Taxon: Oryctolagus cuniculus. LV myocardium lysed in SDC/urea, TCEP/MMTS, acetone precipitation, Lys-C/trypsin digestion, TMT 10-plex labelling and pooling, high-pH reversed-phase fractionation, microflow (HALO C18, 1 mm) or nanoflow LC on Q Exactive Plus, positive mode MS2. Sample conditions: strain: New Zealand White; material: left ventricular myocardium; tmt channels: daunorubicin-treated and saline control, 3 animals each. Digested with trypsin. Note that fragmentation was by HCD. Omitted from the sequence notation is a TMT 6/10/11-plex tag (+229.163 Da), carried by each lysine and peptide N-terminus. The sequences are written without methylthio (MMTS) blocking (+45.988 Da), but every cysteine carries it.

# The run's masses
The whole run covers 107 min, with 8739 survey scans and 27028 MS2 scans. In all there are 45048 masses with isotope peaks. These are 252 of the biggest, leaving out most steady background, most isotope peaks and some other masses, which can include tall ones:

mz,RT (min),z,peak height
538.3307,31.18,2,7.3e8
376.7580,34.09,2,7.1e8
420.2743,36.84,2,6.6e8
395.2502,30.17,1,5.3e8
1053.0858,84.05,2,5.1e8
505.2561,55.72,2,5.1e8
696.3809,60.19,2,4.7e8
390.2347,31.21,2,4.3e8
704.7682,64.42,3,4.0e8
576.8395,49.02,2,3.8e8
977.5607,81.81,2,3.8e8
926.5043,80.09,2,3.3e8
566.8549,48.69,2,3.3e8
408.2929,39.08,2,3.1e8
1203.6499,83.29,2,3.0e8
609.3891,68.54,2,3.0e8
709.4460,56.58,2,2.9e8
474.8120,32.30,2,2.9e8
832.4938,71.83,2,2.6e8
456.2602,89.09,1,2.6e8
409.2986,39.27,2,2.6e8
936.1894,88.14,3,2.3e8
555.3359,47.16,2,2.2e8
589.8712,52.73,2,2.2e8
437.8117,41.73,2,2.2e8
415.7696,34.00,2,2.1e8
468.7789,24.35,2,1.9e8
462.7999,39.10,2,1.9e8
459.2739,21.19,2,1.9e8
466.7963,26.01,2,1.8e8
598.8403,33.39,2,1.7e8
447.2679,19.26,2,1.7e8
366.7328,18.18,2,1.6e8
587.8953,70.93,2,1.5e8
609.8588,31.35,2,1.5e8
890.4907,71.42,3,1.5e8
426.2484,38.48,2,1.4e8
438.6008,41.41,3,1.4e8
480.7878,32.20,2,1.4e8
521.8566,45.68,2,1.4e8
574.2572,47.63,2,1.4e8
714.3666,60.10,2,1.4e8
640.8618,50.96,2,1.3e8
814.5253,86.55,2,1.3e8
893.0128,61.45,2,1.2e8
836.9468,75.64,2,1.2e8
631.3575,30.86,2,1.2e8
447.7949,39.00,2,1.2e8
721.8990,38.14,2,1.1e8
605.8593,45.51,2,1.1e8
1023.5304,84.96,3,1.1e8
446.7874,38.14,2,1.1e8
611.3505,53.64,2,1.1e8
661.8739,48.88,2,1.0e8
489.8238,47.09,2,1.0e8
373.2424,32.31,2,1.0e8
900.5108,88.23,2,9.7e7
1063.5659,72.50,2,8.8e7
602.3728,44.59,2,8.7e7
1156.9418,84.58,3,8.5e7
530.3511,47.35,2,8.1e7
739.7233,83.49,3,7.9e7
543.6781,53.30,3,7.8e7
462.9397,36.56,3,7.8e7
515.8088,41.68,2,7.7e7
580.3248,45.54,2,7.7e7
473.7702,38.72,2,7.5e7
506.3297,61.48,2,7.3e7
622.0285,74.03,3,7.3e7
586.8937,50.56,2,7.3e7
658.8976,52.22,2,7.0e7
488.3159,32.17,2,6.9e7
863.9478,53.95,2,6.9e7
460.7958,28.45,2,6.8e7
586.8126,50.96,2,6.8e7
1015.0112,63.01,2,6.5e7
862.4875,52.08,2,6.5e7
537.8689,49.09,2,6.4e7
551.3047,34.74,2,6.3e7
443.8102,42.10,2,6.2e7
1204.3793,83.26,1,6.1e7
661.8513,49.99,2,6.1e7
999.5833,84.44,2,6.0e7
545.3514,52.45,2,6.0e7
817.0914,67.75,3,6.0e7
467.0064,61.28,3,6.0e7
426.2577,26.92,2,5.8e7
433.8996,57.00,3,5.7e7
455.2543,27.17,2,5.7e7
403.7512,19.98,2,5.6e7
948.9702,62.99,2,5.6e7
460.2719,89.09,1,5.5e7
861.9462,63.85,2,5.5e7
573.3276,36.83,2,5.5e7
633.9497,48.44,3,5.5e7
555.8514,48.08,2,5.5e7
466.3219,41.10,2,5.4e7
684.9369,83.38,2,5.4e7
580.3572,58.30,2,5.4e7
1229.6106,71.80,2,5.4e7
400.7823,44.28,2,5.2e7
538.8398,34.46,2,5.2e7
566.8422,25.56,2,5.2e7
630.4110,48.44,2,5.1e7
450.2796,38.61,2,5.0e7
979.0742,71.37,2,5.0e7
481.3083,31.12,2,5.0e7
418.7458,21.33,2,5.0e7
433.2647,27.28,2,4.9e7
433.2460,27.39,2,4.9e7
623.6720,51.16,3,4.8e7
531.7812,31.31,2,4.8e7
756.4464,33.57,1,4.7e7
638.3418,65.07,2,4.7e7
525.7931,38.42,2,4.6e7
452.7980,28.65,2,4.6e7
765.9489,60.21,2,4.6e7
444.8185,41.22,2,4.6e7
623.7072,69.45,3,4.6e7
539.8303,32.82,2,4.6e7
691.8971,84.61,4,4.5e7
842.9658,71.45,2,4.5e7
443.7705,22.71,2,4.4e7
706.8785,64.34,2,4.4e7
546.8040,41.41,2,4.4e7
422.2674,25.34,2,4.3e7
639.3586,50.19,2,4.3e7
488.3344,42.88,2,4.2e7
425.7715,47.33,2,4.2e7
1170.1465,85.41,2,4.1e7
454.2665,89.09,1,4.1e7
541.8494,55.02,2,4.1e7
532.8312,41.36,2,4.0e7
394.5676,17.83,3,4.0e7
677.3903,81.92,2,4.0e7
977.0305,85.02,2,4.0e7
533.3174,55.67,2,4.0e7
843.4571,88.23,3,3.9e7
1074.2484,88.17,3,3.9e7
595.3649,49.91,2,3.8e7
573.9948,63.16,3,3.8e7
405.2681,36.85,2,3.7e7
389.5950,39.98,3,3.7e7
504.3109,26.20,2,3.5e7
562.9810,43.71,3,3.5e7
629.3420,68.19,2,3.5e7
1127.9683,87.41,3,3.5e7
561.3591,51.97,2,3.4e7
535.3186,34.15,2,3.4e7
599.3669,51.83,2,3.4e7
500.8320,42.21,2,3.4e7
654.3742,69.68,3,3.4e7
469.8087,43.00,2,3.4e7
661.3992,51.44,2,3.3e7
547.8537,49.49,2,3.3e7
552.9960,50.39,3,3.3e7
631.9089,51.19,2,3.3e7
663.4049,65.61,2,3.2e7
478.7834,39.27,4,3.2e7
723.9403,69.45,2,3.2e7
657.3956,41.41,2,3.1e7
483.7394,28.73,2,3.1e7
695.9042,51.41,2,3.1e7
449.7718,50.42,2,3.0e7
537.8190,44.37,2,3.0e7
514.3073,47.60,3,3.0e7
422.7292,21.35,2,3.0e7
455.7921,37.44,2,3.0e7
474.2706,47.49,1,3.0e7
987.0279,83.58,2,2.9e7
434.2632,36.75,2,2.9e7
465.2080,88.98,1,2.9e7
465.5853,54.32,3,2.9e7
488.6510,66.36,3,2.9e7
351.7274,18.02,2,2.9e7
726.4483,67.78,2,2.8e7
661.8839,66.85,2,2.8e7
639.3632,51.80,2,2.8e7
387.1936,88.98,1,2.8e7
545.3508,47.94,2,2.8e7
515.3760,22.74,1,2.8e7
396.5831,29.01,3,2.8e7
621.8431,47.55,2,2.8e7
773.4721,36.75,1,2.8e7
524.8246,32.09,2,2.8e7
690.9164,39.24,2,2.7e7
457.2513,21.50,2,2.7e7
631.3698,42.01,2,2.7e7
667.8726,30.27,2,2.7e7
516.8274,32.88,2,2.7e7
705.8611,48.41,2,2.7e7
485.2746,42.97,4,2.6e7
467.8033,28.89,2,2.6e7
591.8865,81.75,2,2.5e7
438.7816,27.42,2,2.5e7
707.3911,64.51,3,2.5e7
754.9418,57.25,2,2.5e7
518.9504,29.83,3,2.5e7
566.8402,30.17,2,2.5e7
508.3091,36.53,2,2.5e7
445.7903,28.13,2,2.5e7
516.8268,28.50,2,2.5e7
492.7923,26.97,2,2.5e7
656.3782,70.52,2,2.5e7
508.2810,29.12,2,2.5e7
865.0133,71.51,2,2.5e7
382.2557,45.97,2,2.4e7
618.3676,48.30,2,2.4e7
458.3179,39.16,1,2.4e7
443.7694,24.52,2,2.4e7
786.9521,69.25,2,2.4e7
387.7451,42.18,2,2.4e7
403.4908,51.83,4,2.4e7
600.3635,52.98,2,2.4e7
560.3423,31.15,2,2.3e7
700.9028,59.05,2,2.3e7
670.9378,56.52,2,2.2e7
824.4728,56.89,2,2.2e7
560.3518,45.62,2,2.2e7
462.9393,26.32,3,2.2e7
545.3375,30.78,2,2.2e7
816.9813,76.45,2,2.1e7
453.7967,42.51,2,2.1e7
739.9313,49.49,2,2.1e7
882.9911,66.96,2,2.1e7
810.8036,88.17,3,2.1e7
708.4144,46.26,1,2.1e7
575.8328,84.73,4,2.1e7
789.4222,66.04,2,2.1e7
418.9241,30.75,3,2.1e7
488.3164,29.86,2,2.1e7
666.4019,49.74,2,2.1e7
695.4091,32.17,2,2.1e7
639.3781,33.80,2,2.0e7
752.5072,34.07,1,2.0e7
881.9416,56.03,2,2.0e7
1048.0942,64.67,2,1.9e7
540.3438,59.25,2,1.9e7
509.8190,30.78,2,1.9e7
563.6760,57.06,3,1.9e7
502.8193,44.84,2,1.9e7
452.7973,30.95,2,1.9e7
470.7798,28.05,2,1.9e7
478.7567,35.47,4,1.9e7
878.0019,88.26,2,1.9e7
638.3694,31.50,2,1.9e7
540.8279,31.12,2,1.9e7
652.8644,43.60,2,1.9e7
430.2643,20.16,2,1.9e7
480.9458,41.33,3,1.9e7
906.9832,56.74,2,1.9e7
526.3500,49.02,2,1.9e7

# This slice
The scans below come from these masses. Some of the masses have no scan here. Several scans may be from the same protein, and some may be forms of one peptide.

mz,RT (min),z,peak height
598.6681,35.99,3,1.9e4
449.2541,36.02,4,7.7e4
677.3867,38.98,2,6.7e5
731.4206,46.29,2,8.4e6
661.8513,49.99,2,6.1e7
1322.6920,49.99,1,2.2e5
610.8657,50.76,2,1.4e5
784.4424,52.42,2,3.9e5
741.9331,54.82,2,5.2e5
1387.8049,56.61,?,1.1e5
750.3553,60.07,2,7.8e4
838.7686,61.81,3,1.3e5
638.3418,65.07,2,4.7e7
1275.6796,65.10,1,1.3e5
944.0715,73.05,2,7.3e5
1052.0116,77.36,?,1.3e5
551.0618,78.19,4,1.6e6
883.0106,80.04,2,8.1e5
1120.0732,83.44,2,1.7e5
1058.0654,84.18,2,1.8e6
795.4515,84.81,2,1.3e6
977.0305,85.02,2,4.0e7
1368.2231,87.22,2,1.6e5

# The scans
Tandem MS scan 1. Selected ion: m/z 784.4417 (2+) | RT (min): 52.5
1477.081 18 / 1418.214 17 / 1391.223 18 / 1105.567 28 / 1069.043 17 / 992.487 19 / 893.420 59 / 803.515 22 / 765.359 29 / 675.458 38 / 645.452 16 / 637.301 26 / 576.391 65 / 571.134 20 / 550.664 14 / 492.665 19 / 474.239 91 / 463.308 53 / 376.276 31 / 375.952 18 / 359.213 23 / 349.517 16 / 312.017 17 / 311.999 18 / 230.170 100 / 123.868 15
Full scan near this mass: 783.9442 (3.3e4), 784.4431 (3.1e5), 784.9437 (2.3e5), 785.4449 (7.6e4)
Fragment annotation: y(1) at 376.28, y(2) at 463.31, y(3) at 576.39, y(4) at 675.46, y(5) at 803.52, b(1) at 359.21, b(2) at 474.24, b(3) at 637.30, b(4) at 765.36, b(5) at 893.42, b(6) at 992.49, b(7) at 1105.57, whole tag at 230.17
Possible peptides:
  EDYQQVLSK (99%)

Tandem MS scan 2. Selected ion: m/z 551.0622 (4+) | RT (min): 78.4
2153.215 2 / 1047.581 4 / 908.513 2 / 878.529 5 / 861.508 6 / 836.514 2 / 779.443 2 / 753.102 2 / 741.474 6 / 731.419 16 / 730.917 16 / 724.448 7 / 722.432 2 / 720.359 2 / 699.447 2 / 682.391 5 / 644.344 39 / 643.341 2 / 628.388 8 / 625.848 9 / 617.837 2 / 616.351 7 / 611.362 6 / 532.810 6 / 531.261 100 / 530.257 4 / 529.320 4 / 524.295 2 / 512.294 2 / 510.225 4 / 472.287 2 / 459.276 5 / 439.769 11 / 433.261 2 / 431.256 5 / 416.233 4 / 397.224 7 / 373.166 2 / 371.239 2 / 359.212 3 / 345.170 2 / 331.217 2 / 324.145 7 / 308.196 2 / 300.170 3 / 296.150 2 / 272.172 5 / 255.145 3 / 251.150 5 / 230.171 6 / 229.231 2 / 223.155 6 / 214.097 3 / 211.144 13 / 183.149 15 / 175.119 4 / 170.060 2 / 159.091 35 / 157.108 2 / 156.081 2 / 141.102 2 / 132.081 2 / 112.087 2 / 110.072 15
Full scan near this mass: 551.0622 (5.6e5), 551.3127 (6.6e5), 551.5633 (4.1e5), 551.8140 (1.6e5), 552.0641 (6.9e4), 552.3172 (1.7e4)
Fragment annotation: y(1) at 175.12, y(2) at 272.17, y(4) at 529.32, y(5) at 628.39, y(6) at 741.47, y(6)^2 at 371.24, y(7) at 878.53, y(7)^2 at 439.77, y(8)^2 at 532.81, y(9)^2 at 625.85, y(10)^2 at 682.39, y(11)^2 at 730.92, y(12)^2 at 779.44, b(1) at 359.21, b(2) at 416.23, b(3) at 531.26, b(4) at 644.34, y(1)-H2O at 157.11, y(2)-NH3 at 255.15, y(4)-NH3 at 512.29, y(5)-NH3 at 611.36, y(6)-NH3 at 724.45, y(7)-NH3 at 861.51, y(7)-NH3^2 at 431.26, y(8)-NH3 at 1047.58, y(8)-NH3^2 at 524.30, a(1) at 331.22, a(4) at 616.35, int. LP-CO at 183.15, int. LP at 211.14, int. HI-CO at 223.16, int. HI at 251.15, int. WH-CO at 296.15, int. LW at 300.17, int. LPP at 308.20, int. WH at 324.15, int. WW-CO at 345.17, int. WW at 373.17, int. PLW at 397.22, int. WWH at 510.23, int. PLWWH at 720.36, imm H at 110.07, imm R-NH3 at 112.09, imm W at 159.09, whole tag at 230.17, y(11)^2+i at 731.42
Possible peptides:
  EGDLPPLWWHIVTRPR (99%)

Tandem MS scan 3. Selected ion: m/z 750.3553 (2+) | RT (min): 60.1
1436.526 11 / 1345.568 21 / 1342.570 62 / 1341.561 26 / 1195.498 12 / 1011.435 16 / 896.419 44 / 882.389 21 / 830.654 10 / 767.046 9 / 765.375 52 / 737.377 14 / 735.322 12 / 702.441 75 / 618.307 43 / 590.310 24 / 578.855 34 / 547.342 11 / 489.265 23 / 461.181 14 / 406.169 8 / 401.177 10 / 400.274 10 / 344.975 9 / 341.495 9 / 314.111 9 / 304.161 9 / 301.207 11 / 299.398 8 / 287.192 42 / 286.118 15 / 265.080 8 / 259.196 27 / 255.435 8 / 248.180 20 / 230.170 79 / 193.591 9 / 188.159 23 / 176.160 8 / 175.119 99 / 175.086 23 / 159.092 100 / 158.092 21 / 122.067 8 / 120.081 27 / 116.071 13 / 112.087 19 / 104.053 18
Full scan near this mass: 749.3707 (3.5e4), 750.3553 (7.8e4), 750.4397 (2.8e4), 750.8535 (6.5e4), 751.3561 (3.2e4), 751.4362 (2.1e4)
Fragment annotation: y(1) at 175.12, y(2) at 304.16, y(5) at 735.32, y(6) at 882.39, y(7) at 1011.44, b(1) at 287.19, b(2) at 489.27, b(3) at 618.31, b(4) at 765.38, b(5) at 896.42, y(1)-NH3 at 158.09, y(3)-NH3 at 401.18, y(8)-H2O at 1195.50, a(1) at 259.20, a(3) at 590.31, a(4) at 737.38, imm M at 104.05, imm R-NH3 at 112.09, imm F at 120.08, imm W at 159.09, whole tag at 230.17
Possible peptides:
  GW(ox)EFMWNER (90%)

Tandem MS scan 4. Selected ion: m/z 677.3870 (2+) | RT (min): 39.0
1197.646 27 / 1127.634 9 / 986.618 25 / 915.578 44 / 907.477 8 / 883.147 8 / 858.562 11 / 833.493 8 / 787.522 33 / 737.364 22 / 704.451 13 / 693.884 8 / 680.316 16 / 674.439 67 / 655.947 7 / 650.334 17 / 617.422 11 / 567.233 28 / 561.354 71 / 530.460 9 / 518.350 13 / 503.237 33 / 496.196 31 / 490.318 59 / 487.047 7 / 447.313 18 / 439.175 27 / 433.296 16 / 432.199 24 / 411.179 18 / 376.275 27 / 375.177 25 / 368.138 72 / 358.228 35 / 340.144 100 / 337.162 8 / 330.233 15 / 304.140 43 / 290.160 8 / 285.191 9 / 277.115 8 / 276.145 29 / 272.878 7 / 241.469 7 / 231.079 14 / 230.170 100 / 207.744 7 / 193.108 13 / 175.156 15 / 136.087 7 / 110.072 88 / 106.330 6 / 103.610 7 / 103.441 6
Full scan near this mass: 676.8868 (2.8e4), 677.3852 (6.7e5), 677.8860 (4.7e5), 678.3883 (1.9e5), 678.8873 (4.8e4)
Fragment annotation: y(1) at 376.28, y(2) at 447.31, y(3) at 518.35, y(4) at 617.42, y(5) at 704.45, y(6) at 833.49, b(1) at 358.23, b(3) at 650.33, b(4) at 737.36, b(6) at 907.48, a(1) at 330.23, whole tag at 230.17
Possible peptides:
  QYESVAAK (90%)

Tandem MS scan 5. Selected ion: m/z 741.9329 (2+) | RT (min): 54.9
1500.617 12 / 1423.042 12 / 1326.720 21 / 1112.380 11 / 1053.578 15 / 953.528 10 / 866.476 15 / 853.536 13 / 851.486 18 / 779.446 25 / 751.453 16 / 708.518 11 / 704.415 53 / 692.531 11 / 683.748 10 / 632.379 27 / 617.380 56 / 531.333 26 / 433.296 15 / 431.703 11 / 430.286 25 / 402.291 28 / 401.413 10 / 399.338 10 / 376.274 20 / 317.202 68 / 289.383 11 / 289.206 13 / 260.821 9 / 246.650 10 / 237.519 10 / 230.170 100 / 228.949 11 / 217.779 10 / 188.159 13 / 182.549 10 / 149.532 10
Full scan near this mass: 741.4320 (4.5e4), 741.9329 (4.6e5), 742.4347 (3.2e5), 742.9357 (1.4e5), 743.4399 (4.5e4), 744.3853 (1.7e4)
Fragment annotation: none made
Possible peptides: no peptide assigned

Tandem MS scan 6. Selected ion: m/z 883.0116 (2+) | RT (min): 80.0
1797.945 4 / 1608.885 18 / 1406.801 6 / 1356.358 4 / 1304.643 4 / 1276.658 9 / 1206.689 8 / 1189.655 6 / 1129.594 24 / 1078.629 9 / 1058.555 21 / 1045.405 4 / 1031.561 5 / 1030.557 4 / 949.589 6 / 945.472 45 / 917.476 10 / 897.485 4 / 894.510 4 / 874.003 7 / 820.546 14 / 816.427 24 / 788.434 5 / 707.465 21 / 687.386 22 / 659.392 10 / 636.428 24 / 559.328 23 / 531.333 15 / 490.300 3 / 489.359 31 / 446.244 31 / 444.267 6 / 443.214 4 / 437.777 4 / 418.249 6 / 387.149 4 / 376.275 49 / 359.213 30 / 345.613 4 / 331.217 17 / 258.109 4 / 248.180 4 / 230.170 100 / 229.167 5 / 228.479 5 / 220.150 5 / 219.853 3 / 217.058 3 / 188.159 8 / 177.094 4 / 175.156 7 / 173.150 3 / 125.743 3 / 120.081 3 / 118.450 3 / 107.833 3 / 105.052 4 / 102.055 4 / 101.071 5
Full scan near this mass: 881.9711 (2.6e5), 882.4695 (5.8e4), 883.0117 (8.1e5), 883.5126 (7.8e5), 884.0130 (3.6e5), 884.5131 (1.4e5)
Fragment annotation: y(1) at 376.28, y(2) at 489.36, y(3) at 636.43, y(4) at 707.47, y(5) at 820.55, y(6) at 949.59, y(7) at 1078.63, y(8) at 1206.69, y(10) at 1406.80, b(1) at 359.21, b(2) at 446.24, b(3) at 559.33, b(4) at 687.39, b(5) at 816.43, b(6) at 945.47, b(7) at 1058.56, b(8) at 1129.59, b(9) at 1276.66, y(8)-NH3 at 1189.66, a(1) at 331.22, a(2) at 418.25, a(3) at 531.33, a(4) at 659.39, a(5) at 788.43, a(6) at 917.48, a(7) at 1030.56, parent-H2O^2 at 874.00, int. QE at 258.11, int. QEE at 387.15, int. EEIA at 443.21, imm Q at 101.07, imm E at 102.06, imm F at 120.08, whole tag at 230.17, a(7)+i at 1031.56
Possible peptides:
  ESLQEEIAFLK (99%)

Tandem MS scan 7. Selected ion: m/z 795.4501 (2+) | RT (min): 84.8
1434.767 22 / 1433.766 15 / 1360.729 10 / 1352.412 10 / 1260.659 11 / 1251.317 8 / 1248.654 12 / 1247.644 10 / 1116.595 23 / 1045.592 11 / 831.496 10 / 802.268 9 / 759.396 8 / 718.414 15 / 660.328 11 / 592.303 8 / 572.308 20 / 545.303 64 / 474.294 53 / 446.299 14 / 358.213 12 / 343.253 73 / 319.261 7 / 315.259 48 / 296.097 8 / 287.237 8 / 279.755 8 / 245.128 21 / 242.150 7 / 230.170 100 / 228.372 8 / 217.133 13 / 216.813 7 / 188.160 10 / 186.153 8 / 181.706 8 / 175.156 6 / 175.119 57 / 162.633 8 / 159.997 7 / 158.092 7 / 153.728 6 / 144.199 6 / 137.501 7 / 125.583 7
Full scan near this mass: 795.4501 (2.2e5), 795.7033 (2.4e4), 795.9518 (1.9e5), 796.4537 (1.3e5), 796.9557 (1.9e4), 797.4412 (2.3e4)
Fragment annotation: y(1) at 175.12, y(4) at 545.30, y(5) at 660.33, y(6) at 759.40, y(9) at 1116.60, y(10) at 1247.64, b(1) at 343.25, b(2) at 474.29, b(4) at 718.41, b(5) at 831.50, b(7) at 1045.59, y(1)-NH3 at 158.09, a(1) at 315.26, a(2) at 446.30, int. PF-CO at 217.13, int. LQ at 242.15, int. PF at 245.13, int. PFI at 358.21, int. PFIVD at 572.31, whole tag at 230.17, y(10)+i at 1248.65
Possible peptides:
  LMPFIVDLQER (99%)

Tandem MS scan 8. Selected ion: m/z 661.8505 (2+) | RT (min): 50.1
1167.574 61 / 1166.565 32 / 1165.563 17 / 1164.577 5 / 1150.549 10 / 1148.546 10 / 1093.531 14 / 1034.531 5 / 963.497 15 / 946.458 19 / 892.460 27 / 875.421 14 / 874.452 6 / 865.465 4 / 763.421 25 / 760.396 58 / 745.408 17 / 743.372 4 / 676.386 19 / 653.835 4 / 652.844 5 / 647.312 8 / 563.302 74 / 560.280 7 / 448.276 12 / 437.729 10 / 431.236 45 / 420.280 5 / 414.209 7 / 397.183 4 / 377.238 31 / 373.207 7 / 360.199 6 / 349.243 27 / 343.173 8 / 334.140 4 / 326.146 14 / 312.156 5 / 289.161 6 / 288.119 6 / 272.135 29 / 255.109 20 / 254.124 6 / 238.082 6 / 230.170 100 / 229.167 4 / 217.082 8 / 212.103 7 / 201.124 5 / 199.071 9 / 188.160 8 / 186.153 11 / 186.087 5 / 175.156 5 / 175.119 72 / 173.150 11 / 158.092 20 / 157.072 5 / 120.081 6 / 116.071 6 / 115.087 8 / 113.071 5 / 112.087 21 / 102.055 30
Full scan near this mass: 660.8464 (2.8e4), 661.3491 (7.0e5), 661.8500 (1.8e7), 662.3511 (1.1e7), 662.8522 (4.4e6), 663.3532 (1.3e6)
Fragment annotation: y(1) at 175.12, y(2) at 289.16, y(3) at 360.20, y(4) at 431.24, y(5) at 560.28, y(6) at 647.31, y(7) at 760.40, y(8) at 875.42, y(9) at 946.46, b(1) at 377.24, b(2) at 448.28, b(3) at 563.30, b(4) at 676.39, b(5) at 763.42, b(6) at 892.46, b(7) at 963.50, b(8) at 1034.53, y(1)-NH3 at 158.09, y(2)-NH3 at 272.14, y(3)-NH3 at 343.17, y(4)-NH3 at 414.21, y(7)-NH3 at 743.37, b(5)-H2O at 745.41, b(6)-H2O at 874.45, a(1) at 349.24, a(2) at 420.28, parent-H2O^2 at 652.84, int. AN at 186.09, int. SE-H2O at 199.07, int. LS at 201.12, int. SE at 217.08, int. SEA at 288.12, imm E at 102.06, imm R-NH3 at 112.09, imm F at 120.08, whole tag at 230.17
Possible peptides:
  FADLSEAANR (99%)

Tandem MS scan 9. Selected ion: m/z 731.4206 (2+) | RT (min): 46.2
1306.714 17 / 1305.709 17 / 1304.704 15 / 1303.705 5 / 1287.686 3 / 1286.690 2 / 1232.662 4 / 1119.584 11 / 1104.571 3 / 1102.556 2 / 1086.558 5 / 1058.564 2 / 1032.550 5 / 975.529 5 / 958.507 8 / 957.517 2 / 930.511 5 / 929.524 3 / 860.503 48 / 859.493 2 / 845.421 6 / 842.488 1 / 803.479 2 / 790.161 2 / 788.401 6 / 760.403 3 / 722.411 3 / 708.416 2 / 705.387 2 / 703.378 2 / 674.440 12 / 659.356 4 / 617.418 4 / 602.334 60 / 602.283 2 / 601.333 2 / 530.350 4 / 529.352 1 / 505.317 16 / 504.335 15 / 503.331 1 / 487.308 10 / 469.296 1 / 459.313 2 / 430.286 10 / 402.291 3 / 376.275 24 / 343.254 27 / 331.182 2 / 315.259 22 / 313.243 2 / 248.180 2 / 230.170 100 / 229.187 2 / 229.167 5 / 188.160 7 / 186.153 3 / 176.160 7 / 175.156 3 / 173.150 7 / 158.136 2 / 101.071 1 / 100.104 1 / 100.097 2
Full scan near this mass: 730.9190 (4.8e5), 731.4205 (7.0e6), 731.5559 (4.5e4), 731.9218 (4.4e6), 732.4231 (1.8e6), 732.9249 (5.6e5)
Fragment annotation: y(1) at 376.28, y(2) at 504.34, y(3) at 617.42, y(4) at 674.44, y(5) at 803.48, y(6) at 860.50, y(7) at 975.53, y(8) at 1032.55, y(9) at 1119.58, b(1) at 343.25, b(2) at 430.29, b(3) at 487.31, b(4) at 602.33, b(5) at 659.36, b(6) at 788.40, b(7) at 845.42, b(8) at 958.51, b(9) at 1086.56, y(6)-H2O at 842.49, y(7)-H2O at 957.52, y(9)-NH3 at 1102.56, b(3)-H2O at 469.30, a(1) at 315.26, a(2) at 402.29, a(3) at 459.31, a(6) at 760.40, a(8) at 930.51, a(9) at 1058.56, parent-H2O^2 at 722.41, imm Q at 101.07, whole tag at 230.17
Possible peptides:
  LSGN(deam)GEGLQK (99%)

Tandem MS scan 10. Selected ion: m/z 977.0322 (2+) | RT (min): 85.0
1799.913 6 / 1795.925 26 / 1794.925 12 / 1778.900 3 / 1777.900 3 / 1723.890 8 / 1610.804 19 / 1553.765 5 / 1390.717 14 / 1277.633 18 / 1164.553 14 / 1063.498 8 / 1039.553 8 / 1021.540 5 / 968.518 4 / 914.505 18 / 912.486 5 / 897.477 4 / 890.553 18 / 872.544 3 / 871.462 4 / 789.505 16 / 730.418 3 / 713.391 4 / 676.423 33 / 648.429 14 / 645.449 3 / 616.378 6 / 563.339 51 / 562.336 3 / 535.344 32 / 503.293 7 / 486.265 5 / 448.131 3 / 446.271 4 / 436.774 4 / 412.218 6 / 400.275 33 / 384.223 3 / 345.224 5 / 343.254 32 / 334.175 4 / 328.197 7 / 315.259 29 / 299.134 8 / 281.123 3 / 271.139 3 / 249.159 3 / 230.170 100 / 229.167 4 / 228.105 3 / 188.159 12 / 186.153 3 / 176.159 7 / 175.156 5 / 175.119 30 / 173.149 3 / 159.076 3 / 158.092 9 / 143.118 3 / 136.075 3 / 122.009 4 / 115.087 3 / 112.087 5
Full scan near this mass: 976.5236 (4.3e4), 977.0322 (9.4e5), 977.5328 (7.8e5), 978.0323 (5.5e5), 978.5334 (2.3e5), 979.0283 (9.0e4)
Fragment annotation: y(1) at 175.12, y(3) at 345.22, y(4) at 446.27, y(5) at 503.29, y(6) at 616.38, y(7) at 730.42, y(9) at 914.51, y(10) at 1063.50, y(11) at 1164.55, y(12) at 1277.63, y(13) at 1390.72, y(15) at 1610.80, b(1) at 343.25, b(2) at 400.28, b(3) at 563.34, b(4) at 676.42, b(5) at 789.51, b(6) at 890.55, b(7) at 1039.55, y(1)-NH3 at 158.09, y(3)-NH3 at 328.20, y(5)-NH3 at 486.27, y(7)-NH3 at 713.39, y(9)-NH3 at 897.48, b(6)-H2O at 872.54, b(7)-H2O at 1021.54, a(1) at 315.26, a(3) at 535.34, a(4) at 648.43, parent-NH3^2 at 968.52, int. GT at 159.08, int. PSN-H2O at 281.12, int. PSN at 299.13, int. GYI at 334.18, int. PSNL at 412.22, int. CPSN at 448.13, imm R-NH3 at 112.09, imm Y at 136.08, whole tag at 230.17
Possible peptides:
  LGYILTCPSNLGTGLR (99%)

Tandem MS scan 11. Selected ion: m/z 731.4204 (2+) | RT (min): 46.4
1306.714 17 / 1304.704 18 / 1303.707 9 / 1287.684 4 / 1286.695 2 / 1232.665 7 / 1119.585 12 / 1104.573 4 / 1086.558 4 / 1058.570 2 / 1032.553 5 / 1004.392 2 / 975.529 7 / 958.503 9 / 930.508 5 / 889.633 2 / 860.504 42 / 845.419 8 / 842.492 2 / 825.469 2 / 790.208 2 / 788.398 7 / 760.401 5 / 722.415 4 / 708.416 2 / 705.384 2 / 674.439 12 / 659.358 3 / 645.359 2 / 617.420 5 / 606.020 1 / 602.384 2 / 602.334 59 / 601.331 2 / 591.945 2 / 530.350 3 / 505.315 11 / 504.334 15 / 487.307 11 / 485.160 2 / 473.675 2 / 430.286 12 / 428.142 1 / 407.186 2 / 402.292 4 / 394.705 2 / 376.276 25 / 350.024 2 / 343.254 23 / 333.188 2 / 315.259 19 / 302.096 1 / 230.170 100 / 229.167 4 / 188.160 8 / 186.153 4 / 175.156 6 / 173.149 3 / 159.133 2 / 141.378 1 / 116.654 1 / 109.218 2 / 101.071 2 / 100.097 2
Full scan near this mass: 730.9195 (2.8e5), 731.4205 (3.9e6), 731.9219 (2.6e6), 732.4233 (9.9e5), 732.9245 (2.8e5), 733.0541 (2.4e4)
The same precursor as scan 9 and at about the same time. Recurring here: scan 9's y(1), y(2), y(3), y(4), y(6), y(7), y(8) and y(9).
Fragment annotation: y(1) at 376.28, y(2) at 504.33, y(3) at 617.42, y(4) at 674.44, y(6) at 860.50, y(7) at 975.53, y(8) at 1032.55, y(9) at 1119.59, b(1) at 343.25, b(2) at 430.29, b(3) at 487.31, b(4) at 602.33, b(5) at 659.36, b(6) at 788.40, b(7) at 845.42, b(8) at 958.50, b(9) at 1086.56, y(6)-H2O at 842.49, a(1) at 315.26, a(2) at 402.29, a(6) at 760.40, a(8) at 930.51, a(9) at 1058.57, parent-H2O^2 at 722.42, int. N(deam)GE at 302.10, imm Q at 101.07, whole tag at 230.17
Possible peptides:
  LSGN(deam)GEGLQK (99%)

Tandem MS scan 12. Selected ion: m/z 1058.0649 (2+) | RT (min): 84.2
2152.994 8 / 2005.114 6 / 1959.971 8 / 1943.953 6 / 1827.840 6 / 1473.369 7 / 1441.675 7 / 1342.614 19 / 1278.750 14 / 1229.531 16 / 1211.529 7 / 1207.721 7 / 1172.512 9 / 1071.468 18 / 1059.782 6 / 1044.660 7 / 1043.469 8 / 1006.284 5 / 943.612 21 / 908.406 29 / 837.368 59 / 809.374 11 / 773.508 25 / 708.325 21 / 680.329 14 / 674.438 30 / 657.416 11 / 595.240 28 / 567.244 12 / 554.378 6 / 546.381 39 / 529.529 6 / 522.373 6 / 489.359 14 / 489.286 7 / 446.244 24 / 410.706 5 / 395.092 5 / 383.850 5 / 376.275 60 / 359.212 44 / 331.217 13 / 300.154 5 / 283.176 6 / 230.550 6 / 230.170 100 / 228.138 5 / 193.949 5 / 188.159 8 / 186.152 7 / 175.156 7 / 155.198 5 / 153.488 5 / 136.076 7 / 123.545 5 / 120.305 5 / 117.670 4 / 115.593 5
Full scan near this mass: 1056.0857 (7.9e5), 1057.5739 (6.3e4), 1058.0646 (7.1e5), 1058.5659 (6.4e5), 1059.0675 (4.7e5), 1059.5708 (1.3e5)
Fragment annotation: y(1) at 376.28, y(2) at 489.36, y(3) at 546.38, y(4) at 674.44, y(5) at 773.51, y(7) at 943.61, y(8) at 1044.66, y(9) at 1207.72, y(10) at 1278.75, b(1) at 359.21, b(2) at 446.24, b(3) at 595.24, b(4) at 708.33, b(5) at 837.37, b(6) at 908.41, b(7) at 1071.47, b(8) at 1172.51, b(9) at 1229.53, b(10) at 1342.61, b(11) at 1441.68, y(4)-NH3 at 657.42, b(9)-H2O at 1211.53, a(1) at 331.22, a(3) at 567.24, a(4) at 680.33, a(5) at 809.37, a(7) at 1043.47, imm Y at 136.08, whole tag at 230.17
Possible peptides:
  ESCLEAYTGIVQGLK (99%)

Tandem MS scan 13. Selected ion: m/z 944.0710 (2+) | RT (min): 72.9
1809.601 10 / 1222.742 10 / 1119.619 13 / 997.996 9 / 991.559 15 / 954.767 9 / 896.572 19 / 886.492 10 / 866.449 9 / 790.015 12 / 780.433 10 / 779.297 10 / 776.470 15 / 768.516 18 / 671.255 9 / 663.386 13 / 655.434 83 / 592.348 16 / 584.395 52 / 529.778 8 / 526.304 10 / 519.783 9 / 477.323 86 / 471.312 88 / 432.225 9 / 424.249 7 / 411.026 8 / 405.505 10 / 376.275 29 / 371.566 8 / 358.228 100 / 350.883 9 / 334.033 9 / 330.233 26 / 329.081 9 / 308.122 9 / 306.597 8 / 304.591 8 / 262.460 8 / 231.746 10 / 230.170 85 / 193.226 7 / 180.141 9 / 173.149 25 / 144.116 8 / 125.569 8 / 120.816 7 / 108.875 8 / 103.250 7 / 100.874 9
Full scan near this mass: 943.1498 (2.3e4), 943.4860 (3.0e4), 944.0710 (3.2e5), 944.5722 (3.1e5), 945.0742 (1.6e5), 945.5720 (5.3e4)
Fragment annotation: y(1) at 376.28, y(2) at 477.32, y(3) at 592.35, y(4) at 663.39, y(5) at 776.47, y(7) at 991.56, y(8) at 1119.62, b(1) at 358.23, b(2) at 471.31, b(3) at 584.40, b(4) at 655.43, b(5) at 768.52, b(6) at 896.57, a(1) at 330.23, whole tag at 230.17
Possible peptides:
  QLLALQSQLADTK (99%)

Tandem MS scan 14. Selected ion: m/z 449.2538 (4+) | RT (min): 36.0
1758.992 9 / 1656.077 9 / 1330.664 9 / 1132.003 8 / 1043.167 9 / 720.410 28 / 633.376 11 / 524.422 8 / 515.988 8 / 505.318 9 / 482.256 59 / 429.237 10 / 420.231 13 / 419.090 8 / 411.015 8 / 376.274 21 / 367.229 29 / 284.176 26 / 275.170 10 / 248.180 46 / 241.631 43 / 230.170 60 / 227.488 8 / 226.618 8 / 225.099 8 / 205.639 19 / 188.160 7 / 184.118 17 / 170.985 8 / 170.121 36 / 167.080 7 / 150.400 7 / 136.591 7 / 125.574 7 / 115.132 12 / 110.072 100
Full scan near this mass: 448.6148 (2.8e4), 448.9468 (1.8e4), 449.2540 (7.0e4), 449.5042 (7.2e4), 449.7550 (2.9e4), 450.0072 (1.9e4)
Fragment annotation: y(1) at 376.27, y(2) at 505.32, y(4) at 633.38, y(5) at 720.41, y(6)^2 at 429.24, b(1) at 367.23, b(1)^2 at 184.12, b(2) at 482.26, b(2)^2 at 241.63, y(6)-H2O^2 at 420.23, int. HS at 225.10, imm H at 110.07, whole tag at 230.17
Possible peptides:
  HDIAGTIHSGAEK (99%)

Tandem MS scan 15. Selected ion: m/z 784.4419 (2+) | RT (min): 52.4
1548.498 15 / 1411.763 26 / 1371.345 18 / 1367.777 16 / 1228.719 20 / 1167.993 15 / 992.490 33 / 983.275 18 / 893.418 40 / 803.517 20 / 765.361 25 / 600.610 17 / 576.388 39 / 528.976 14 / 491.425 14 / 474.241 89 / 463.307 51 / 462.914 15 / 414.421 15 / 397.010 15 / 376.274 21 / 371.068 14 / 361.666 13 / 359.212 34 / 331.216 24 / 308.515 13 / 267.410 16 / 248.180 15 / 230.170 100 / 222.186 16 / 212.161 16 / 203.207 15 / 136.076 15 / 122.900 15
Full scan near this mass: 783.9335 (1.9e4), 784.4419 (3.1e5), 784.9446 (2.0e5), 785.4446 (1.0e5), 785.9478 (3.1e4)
The same precursor as scan 1 and at about the same time. Recurring here: scan 1's b(2), b(4), b(5), b(6), y(1), y(2), y(3) and y(5).
Fragment annotation: y(1) at 376.27, y(2) at 463.31, y(3) at 576.39, y(5) at 803.52, b(1) at 359.21, b(2) at 474.24, b(4) at 765.36, b(5) at 893.42, b(6) at 992.49, a(1) at 331.22, imm Y at 136.08, whole tag at 230.17
Possible peptides:
  EDYQQVLSK (99%)

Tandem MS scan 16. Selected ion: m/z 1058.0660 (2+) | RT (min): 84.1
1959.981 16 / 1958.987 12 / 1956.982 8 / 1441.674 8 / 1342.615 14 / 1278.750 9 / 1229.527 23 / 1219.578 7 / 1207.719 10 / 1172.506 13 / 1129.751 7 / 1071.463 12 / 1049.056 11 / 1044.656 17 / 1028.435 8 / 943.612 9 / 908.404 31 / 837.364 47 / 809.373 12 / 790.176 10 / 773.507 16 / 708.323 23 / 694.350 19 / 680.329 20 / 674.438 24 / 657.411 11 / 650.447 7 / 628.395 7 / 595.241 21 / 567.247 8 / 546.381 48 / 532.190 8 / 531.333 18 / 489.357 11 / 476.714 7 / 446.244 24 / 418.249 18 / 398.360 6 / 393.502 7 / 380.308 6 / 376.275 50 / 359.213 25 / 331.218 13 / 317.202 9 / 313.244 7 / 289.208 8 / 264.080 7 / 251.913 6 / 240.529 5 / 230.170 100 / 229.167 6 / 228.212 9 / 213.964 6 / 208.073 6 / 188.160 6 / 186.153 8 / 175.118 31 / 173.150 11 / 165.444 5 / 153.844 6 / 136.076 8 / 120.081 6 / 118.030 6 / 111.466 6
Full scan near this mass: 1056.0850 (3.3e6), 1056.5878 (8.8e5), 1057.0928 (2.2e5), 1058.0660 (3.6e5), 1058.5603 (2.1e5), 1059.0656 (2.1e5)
The same precursor as scan 12 and at about the same time. The peaks in common include that scan's y(2), y(3), y(4), y(5), y(7), y(8), y(9) and y(10).
Fragment annotation: y(1) at 376.28, y(2) at 489.36, y(3) at 546.38, y(4) at 674.44, y(5) at 773.51, y(7) at 943.61, y(8) at 1044.66, y(9) at 1207.72, y(10) at 1278.75, b(1) at 359.21, b(2) at 446.24, b(3) at 595.24, b(4) at 708.32, b(5) at 837.36, b(6) at 908.40, b(7) at 1071.46, b(8) at 1172.51, b(9) at 1229.53, b(10) at 1342.62, b(11) at 1441.67, y(4)-NH3 at 657.41, a(1) at 331.22, a(2) at 418.25, a(3) at 567.25, a(4) at 680.33, a(5) at 809.37, parent-H2O^2 at 1049.06, imm Y at 136.08, whole tag at 230.17
Possible peptides:
  ESCLEAYTGIVQGLK (99%)

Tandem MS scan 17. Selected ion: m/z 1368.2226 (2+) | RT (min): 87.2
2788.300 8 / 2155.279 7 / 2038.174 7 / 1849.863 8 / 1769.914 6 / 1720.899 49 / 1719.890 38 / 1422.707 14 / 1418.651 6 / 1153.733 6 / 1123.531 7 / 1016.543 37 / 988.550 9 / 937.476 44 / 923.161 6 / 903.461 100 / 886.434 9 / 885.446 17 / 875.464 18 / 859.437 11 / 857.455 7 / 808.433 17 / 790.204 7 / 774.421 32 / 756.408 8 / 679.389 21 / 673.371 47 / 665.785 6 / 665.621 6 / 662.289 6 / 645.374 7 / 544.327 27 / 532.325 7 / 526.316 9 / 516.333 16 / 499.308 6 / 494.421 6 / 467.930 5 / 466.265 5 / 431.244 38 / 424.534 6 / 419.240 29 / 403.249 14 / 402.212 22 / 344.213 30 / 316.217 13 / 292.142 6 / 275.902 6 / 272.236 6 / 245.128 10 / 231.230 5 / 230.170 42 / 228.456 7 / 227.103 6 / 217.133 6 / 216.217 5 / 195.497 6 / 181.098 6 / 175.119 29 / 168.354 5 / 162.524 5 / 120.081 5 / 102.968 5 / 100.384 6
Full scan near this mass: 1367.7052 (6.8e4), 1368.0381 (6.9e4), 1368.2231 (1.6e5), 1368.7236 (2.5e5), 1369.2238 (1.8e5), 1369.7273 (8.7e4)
Fragment annotation: y(1) at 175.12, y(3) at 419.24, y(4) at 532.33, y(5) at 679.39, y(6) at 808.43, y(7) at 937.48, y(9) at 1123.53, y(15) at 1719.89, b(1) at 344.21, b(2) at 431.24, b(3) at 544.33, b(4) at 673.37, b(5) at 774.42, b(6) at 903.46, b(7) at 1016.54, y(3)-NH3 at 402.21, b(3)-H2O at 526.32, b(5)-H2O at 756.41, b(6)-H2O at 885.45, b(6)-NH3 at 886.43, a(1) at 316.22, a(2) at 403.25, a(3) at 516.33, a(4) at 645.37, a(6) at 875.46, a(7) at 988.55, int. PF-CO at 217.13, int. PF at 245.13, imm F at 120.08, whole tag at 230.17, y(15)+i at 1720.90
Possible peptides:
  NSLETEIPTVSVLADEEFLPFR (99%)

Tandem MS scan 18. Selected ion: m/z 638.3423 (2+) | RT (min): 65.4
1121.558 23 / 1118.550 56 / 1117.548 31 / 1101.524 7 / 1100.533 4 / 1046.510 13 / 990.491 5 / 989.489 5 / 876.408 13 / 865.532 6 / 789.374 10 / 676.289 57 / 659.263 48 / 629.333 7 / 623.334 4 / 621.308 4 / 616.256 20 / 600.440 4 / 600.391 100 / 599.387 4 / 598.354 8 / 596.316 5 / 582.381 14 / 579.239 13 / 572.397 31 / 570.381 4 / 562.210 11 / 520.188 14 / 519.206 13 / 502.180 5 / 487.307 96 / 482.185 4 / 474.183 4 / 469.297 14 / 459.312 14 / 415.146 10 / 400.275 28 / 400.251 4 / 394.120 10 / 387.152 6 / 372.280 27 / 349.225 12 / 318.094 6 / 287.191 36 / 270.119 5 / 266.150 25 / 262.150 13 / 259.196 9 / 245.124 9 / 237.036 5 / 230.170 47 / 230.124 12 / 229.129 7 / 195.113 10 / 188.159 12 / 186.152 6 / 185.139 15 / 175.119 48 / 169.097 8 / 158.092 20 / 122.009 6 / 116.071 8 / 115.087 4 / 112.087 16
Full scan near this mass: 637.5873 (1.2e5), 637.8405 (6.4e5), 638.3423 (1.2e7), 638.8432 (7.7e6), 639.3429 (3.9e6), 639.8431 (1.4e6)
Fragment annotation: y(1) at 175.12, y(2) at 262.15, y(4) at 482.19, y(5) at 579.24, y(6) at 676.29, y(7) at 789.37, y(8) at 876.41, y(9) at 989.49, b(1) at 287.19, b(2) at 400.28, b(3) at 487.31, b(4) at 600.39, b(7) at 865.53, y(1)-NH3 at 158.09, y(2)-NH3 at 245.12, y(3)-NH3 at 394.12, y(5)-NH3 at 562.21, y(6)-NH3 at 659.26, b(3)-H2O at 469.30, b(4)-H2O at 582.38, a(1) at 259.20, a(2) at 372.28, a(3) at 459.31, a(4) at 572.40, parent-H2O^2 at 629.33, int. PA at 169.10, int. PP at 195.11, int. CS at 237.04, int. PPA at 266.15, int. PAC at 318.09, int. PPAC at 415.15, int. PPACS at 502.18, imm R-NH3 at 112.09, whole tag at 230.17, y(9)+i at 990.49
Possible peptides:
  GLSLPPACSR (99%)

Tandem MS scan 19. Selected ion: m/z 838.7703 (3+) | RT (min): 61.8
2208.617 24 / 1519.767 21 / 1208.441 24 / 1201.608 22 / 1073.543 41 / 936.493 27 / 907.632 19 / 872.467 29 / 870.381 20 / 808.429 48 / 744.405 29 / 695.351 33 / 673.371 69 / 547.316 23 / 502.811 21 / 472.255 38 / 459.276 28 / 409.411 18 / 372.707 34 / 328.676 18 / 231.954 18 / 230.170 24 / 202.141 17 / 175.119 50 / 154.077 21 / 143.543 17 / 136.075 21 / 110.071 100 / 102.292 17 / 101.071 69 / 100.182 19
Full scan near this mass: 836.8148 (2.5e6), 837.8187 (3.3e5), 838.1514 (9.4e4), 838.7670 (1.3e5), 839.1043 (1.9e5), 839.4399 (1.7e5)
Fragment annotation: y(1) at 175.12, y(6) at 695.35, y(7) at 808.43, y(8) at 936.49, y(9) at 1073.54, y(10) at 1201.61, b(2) at 459.28, b(4) at 673.37, b(5) at 744.41, b(6) at 872.47, imm Q at 101.07, imm H at 110.07, imm Y at 136.08, whole tag at 230.17
Possible peptides:
  TQVN(deam)AQAEQLQHQLAGYTQR (98%)

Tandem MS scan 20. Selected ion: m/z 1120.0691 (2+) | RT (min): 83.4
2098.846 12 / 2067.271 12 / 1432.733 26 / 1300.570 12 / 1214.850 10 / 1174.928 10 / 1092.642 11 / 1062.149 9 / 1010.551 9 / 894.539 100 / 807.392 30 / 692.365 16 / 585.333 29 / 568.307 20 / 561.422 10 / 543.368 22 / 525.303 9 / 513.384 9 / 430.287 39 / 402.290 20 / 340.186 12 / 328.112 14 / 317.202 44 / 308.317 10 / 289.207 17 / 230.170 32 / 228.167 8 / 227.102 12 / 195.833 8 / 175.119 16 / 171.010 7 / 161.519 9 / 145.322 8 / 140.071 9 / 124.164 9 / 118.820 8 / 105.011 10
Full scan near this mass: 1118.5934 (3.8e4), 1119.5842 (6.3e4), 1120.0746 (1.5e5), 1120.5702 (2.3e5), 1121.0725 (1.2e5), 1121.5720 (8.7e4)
Fragment annotation: y(1) at 175.12, y(5) at 585.33, y(8) at 894.54, y(13) at 1432.73, b(1) at 317.20, b(2) at 430.29, b(3) at 543.37, b(4) at 692.37, b(5) at 807.39, y(5)-NH3 at 568.31, a(1) at 289.21, a(2) at 402.29, int. PE at 227.10, int. PDD at 328.11, int. PEI at 340.19, whole tag at 230.17
Possible peptides:
  SLLCDPNPDDPLVPEIAR (90%)

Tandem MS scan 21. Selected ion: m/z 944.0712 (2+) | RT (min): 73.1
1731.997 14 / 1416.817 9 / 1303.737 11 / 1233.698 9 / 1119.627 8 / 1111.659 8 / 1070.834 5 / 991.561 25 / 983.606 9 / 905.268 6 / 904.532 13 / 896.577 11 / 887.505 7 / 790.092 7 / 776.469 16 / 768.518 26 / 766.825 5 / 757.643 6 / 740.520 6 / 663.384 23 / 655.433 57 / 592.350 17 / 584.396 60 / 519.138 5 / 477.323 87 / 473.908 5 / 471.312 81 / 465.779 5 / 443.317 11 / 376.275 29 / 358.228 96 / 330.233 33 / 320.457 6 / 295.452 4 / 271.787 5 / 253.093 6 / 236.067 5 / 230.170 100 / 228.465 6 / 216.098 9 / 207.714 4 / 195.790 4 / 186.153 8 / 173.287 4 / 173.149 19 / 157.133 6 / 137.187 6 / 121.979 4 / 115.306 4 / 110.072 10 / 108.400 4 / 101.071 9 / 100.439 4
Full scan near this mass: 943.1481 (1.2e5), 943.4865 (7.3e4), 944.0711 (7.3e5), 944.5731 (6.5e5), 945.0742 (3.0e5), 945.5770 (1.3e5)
The same precursor as scan 13 and at about the same time. The peaks in common include scan 13's b(6), y(1), y(2), y(3), y(4), y(5), y(7) and y(8).
Fragment annotation: y(1) at 376.28, y(2) at 477.32, y(3) at 592.35, y(4) at 663.38, y(5) at 776.47, y(6) at 904.53, y(7) at 991.56, y(8) at 1119.63, y(10) at 1303.74, y(11) at 1416.82, b(1) at 358.23, b(2) at 471.31, b(3) at 584.40, b(4) at 655.43, b(5) at 768.52, b(6) at 896.58, b(7) at 983.61, b(8) at 1111.66, y(6)-NH3 at 887.51, a(1) at 330.23, a(2) at 443.32, a(5) at 740.52, int. QS at 216.10, imm Q at 101.07, whole tag at 230.17
Possible peptides:
  QLLALQSQLADTK (99%)

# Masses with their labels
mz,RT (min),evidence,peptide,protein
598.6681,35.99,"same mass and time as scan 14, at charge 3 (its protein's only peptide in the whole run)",HDIAGTIHSGAEK,PTPN12 (rests on one peptide)
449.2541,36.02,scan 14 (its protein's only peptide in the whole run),HDIAGTIHSGAEK,PTPN12 (rests on one peptide)
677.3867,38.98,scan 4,QYESVAAK,VIM
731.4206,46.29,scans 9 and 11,LSGN(deam)GEGLQK,APOA4
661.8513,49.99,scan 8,FADLSEAANR,VIM
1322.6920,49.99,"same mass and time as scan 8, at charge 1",FADLSEAANR,VIM
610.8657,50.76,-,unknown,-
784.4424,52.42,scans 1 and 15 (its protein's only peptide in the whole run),EDYQQVLSK,MSRA (rests on one peptide)
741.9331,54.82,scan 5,unknown,-
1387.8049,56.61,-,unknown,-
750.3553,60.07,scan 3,GW(ox)EFMWNER,CKMT2
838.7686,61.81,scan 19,TQVN(deam)AQAEQLQHQLAGYTQR,APOA4
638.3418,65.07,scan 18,GLSLPPACSR,CKMT2
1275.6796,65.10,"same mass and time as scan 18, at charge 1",GLSLPPACSR,CKMT2
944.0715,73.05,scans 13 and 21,QLLALQSQLADTK,MYH10
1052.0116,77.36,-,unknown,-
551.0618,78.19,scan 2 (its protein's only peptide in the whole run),EGDLPPLWWHIVTRPR,NDUFB9 (rests on one peptide)
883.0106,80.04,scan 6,ESLQEEIAFLK,VIM
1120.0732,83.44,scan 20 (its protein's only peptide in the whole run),SLLCDPNPDDPLVPEIAR,E2 ubiquitin-conjugating enzyme (U3KNK3) (rests on one peptide)
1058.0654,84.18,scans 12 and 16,ESCLEAYTGIVQGLK,KPNB1
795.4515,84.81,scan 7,LMPFIVDLQER,APOA4
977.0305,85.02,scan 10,LGYILTCPSNLGTGLR,CKMT2 (or a close relative)
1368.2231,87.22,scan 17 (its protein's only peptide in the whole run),NSLETEIPTVSVLADEEFLPFR,NDUFAF5 (rests on one peptide)

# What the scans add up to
- Scans 3, 10 and 18: 3 peptides of Creatine kinase S-type, mitochondrial (CKMT2, O77814). These scans cover residues 173-182 and 302-326 of its 419 residues. 1 of the peptides could also come from a close relative.
- Scans 4, 6 and 8: 3 peptides of Vimentin (VIM, G1SWS9). These scans cover residues 225-235, 275-282 and 295-304 of its 466 residues.
- Scans 7, 9, 11 and 19: 3 peptides of Apolipoprotein A-IV (APOA4, B7NZM0). These scans cover residues 80-90, 144-163 and 278-287 of its 390 residues.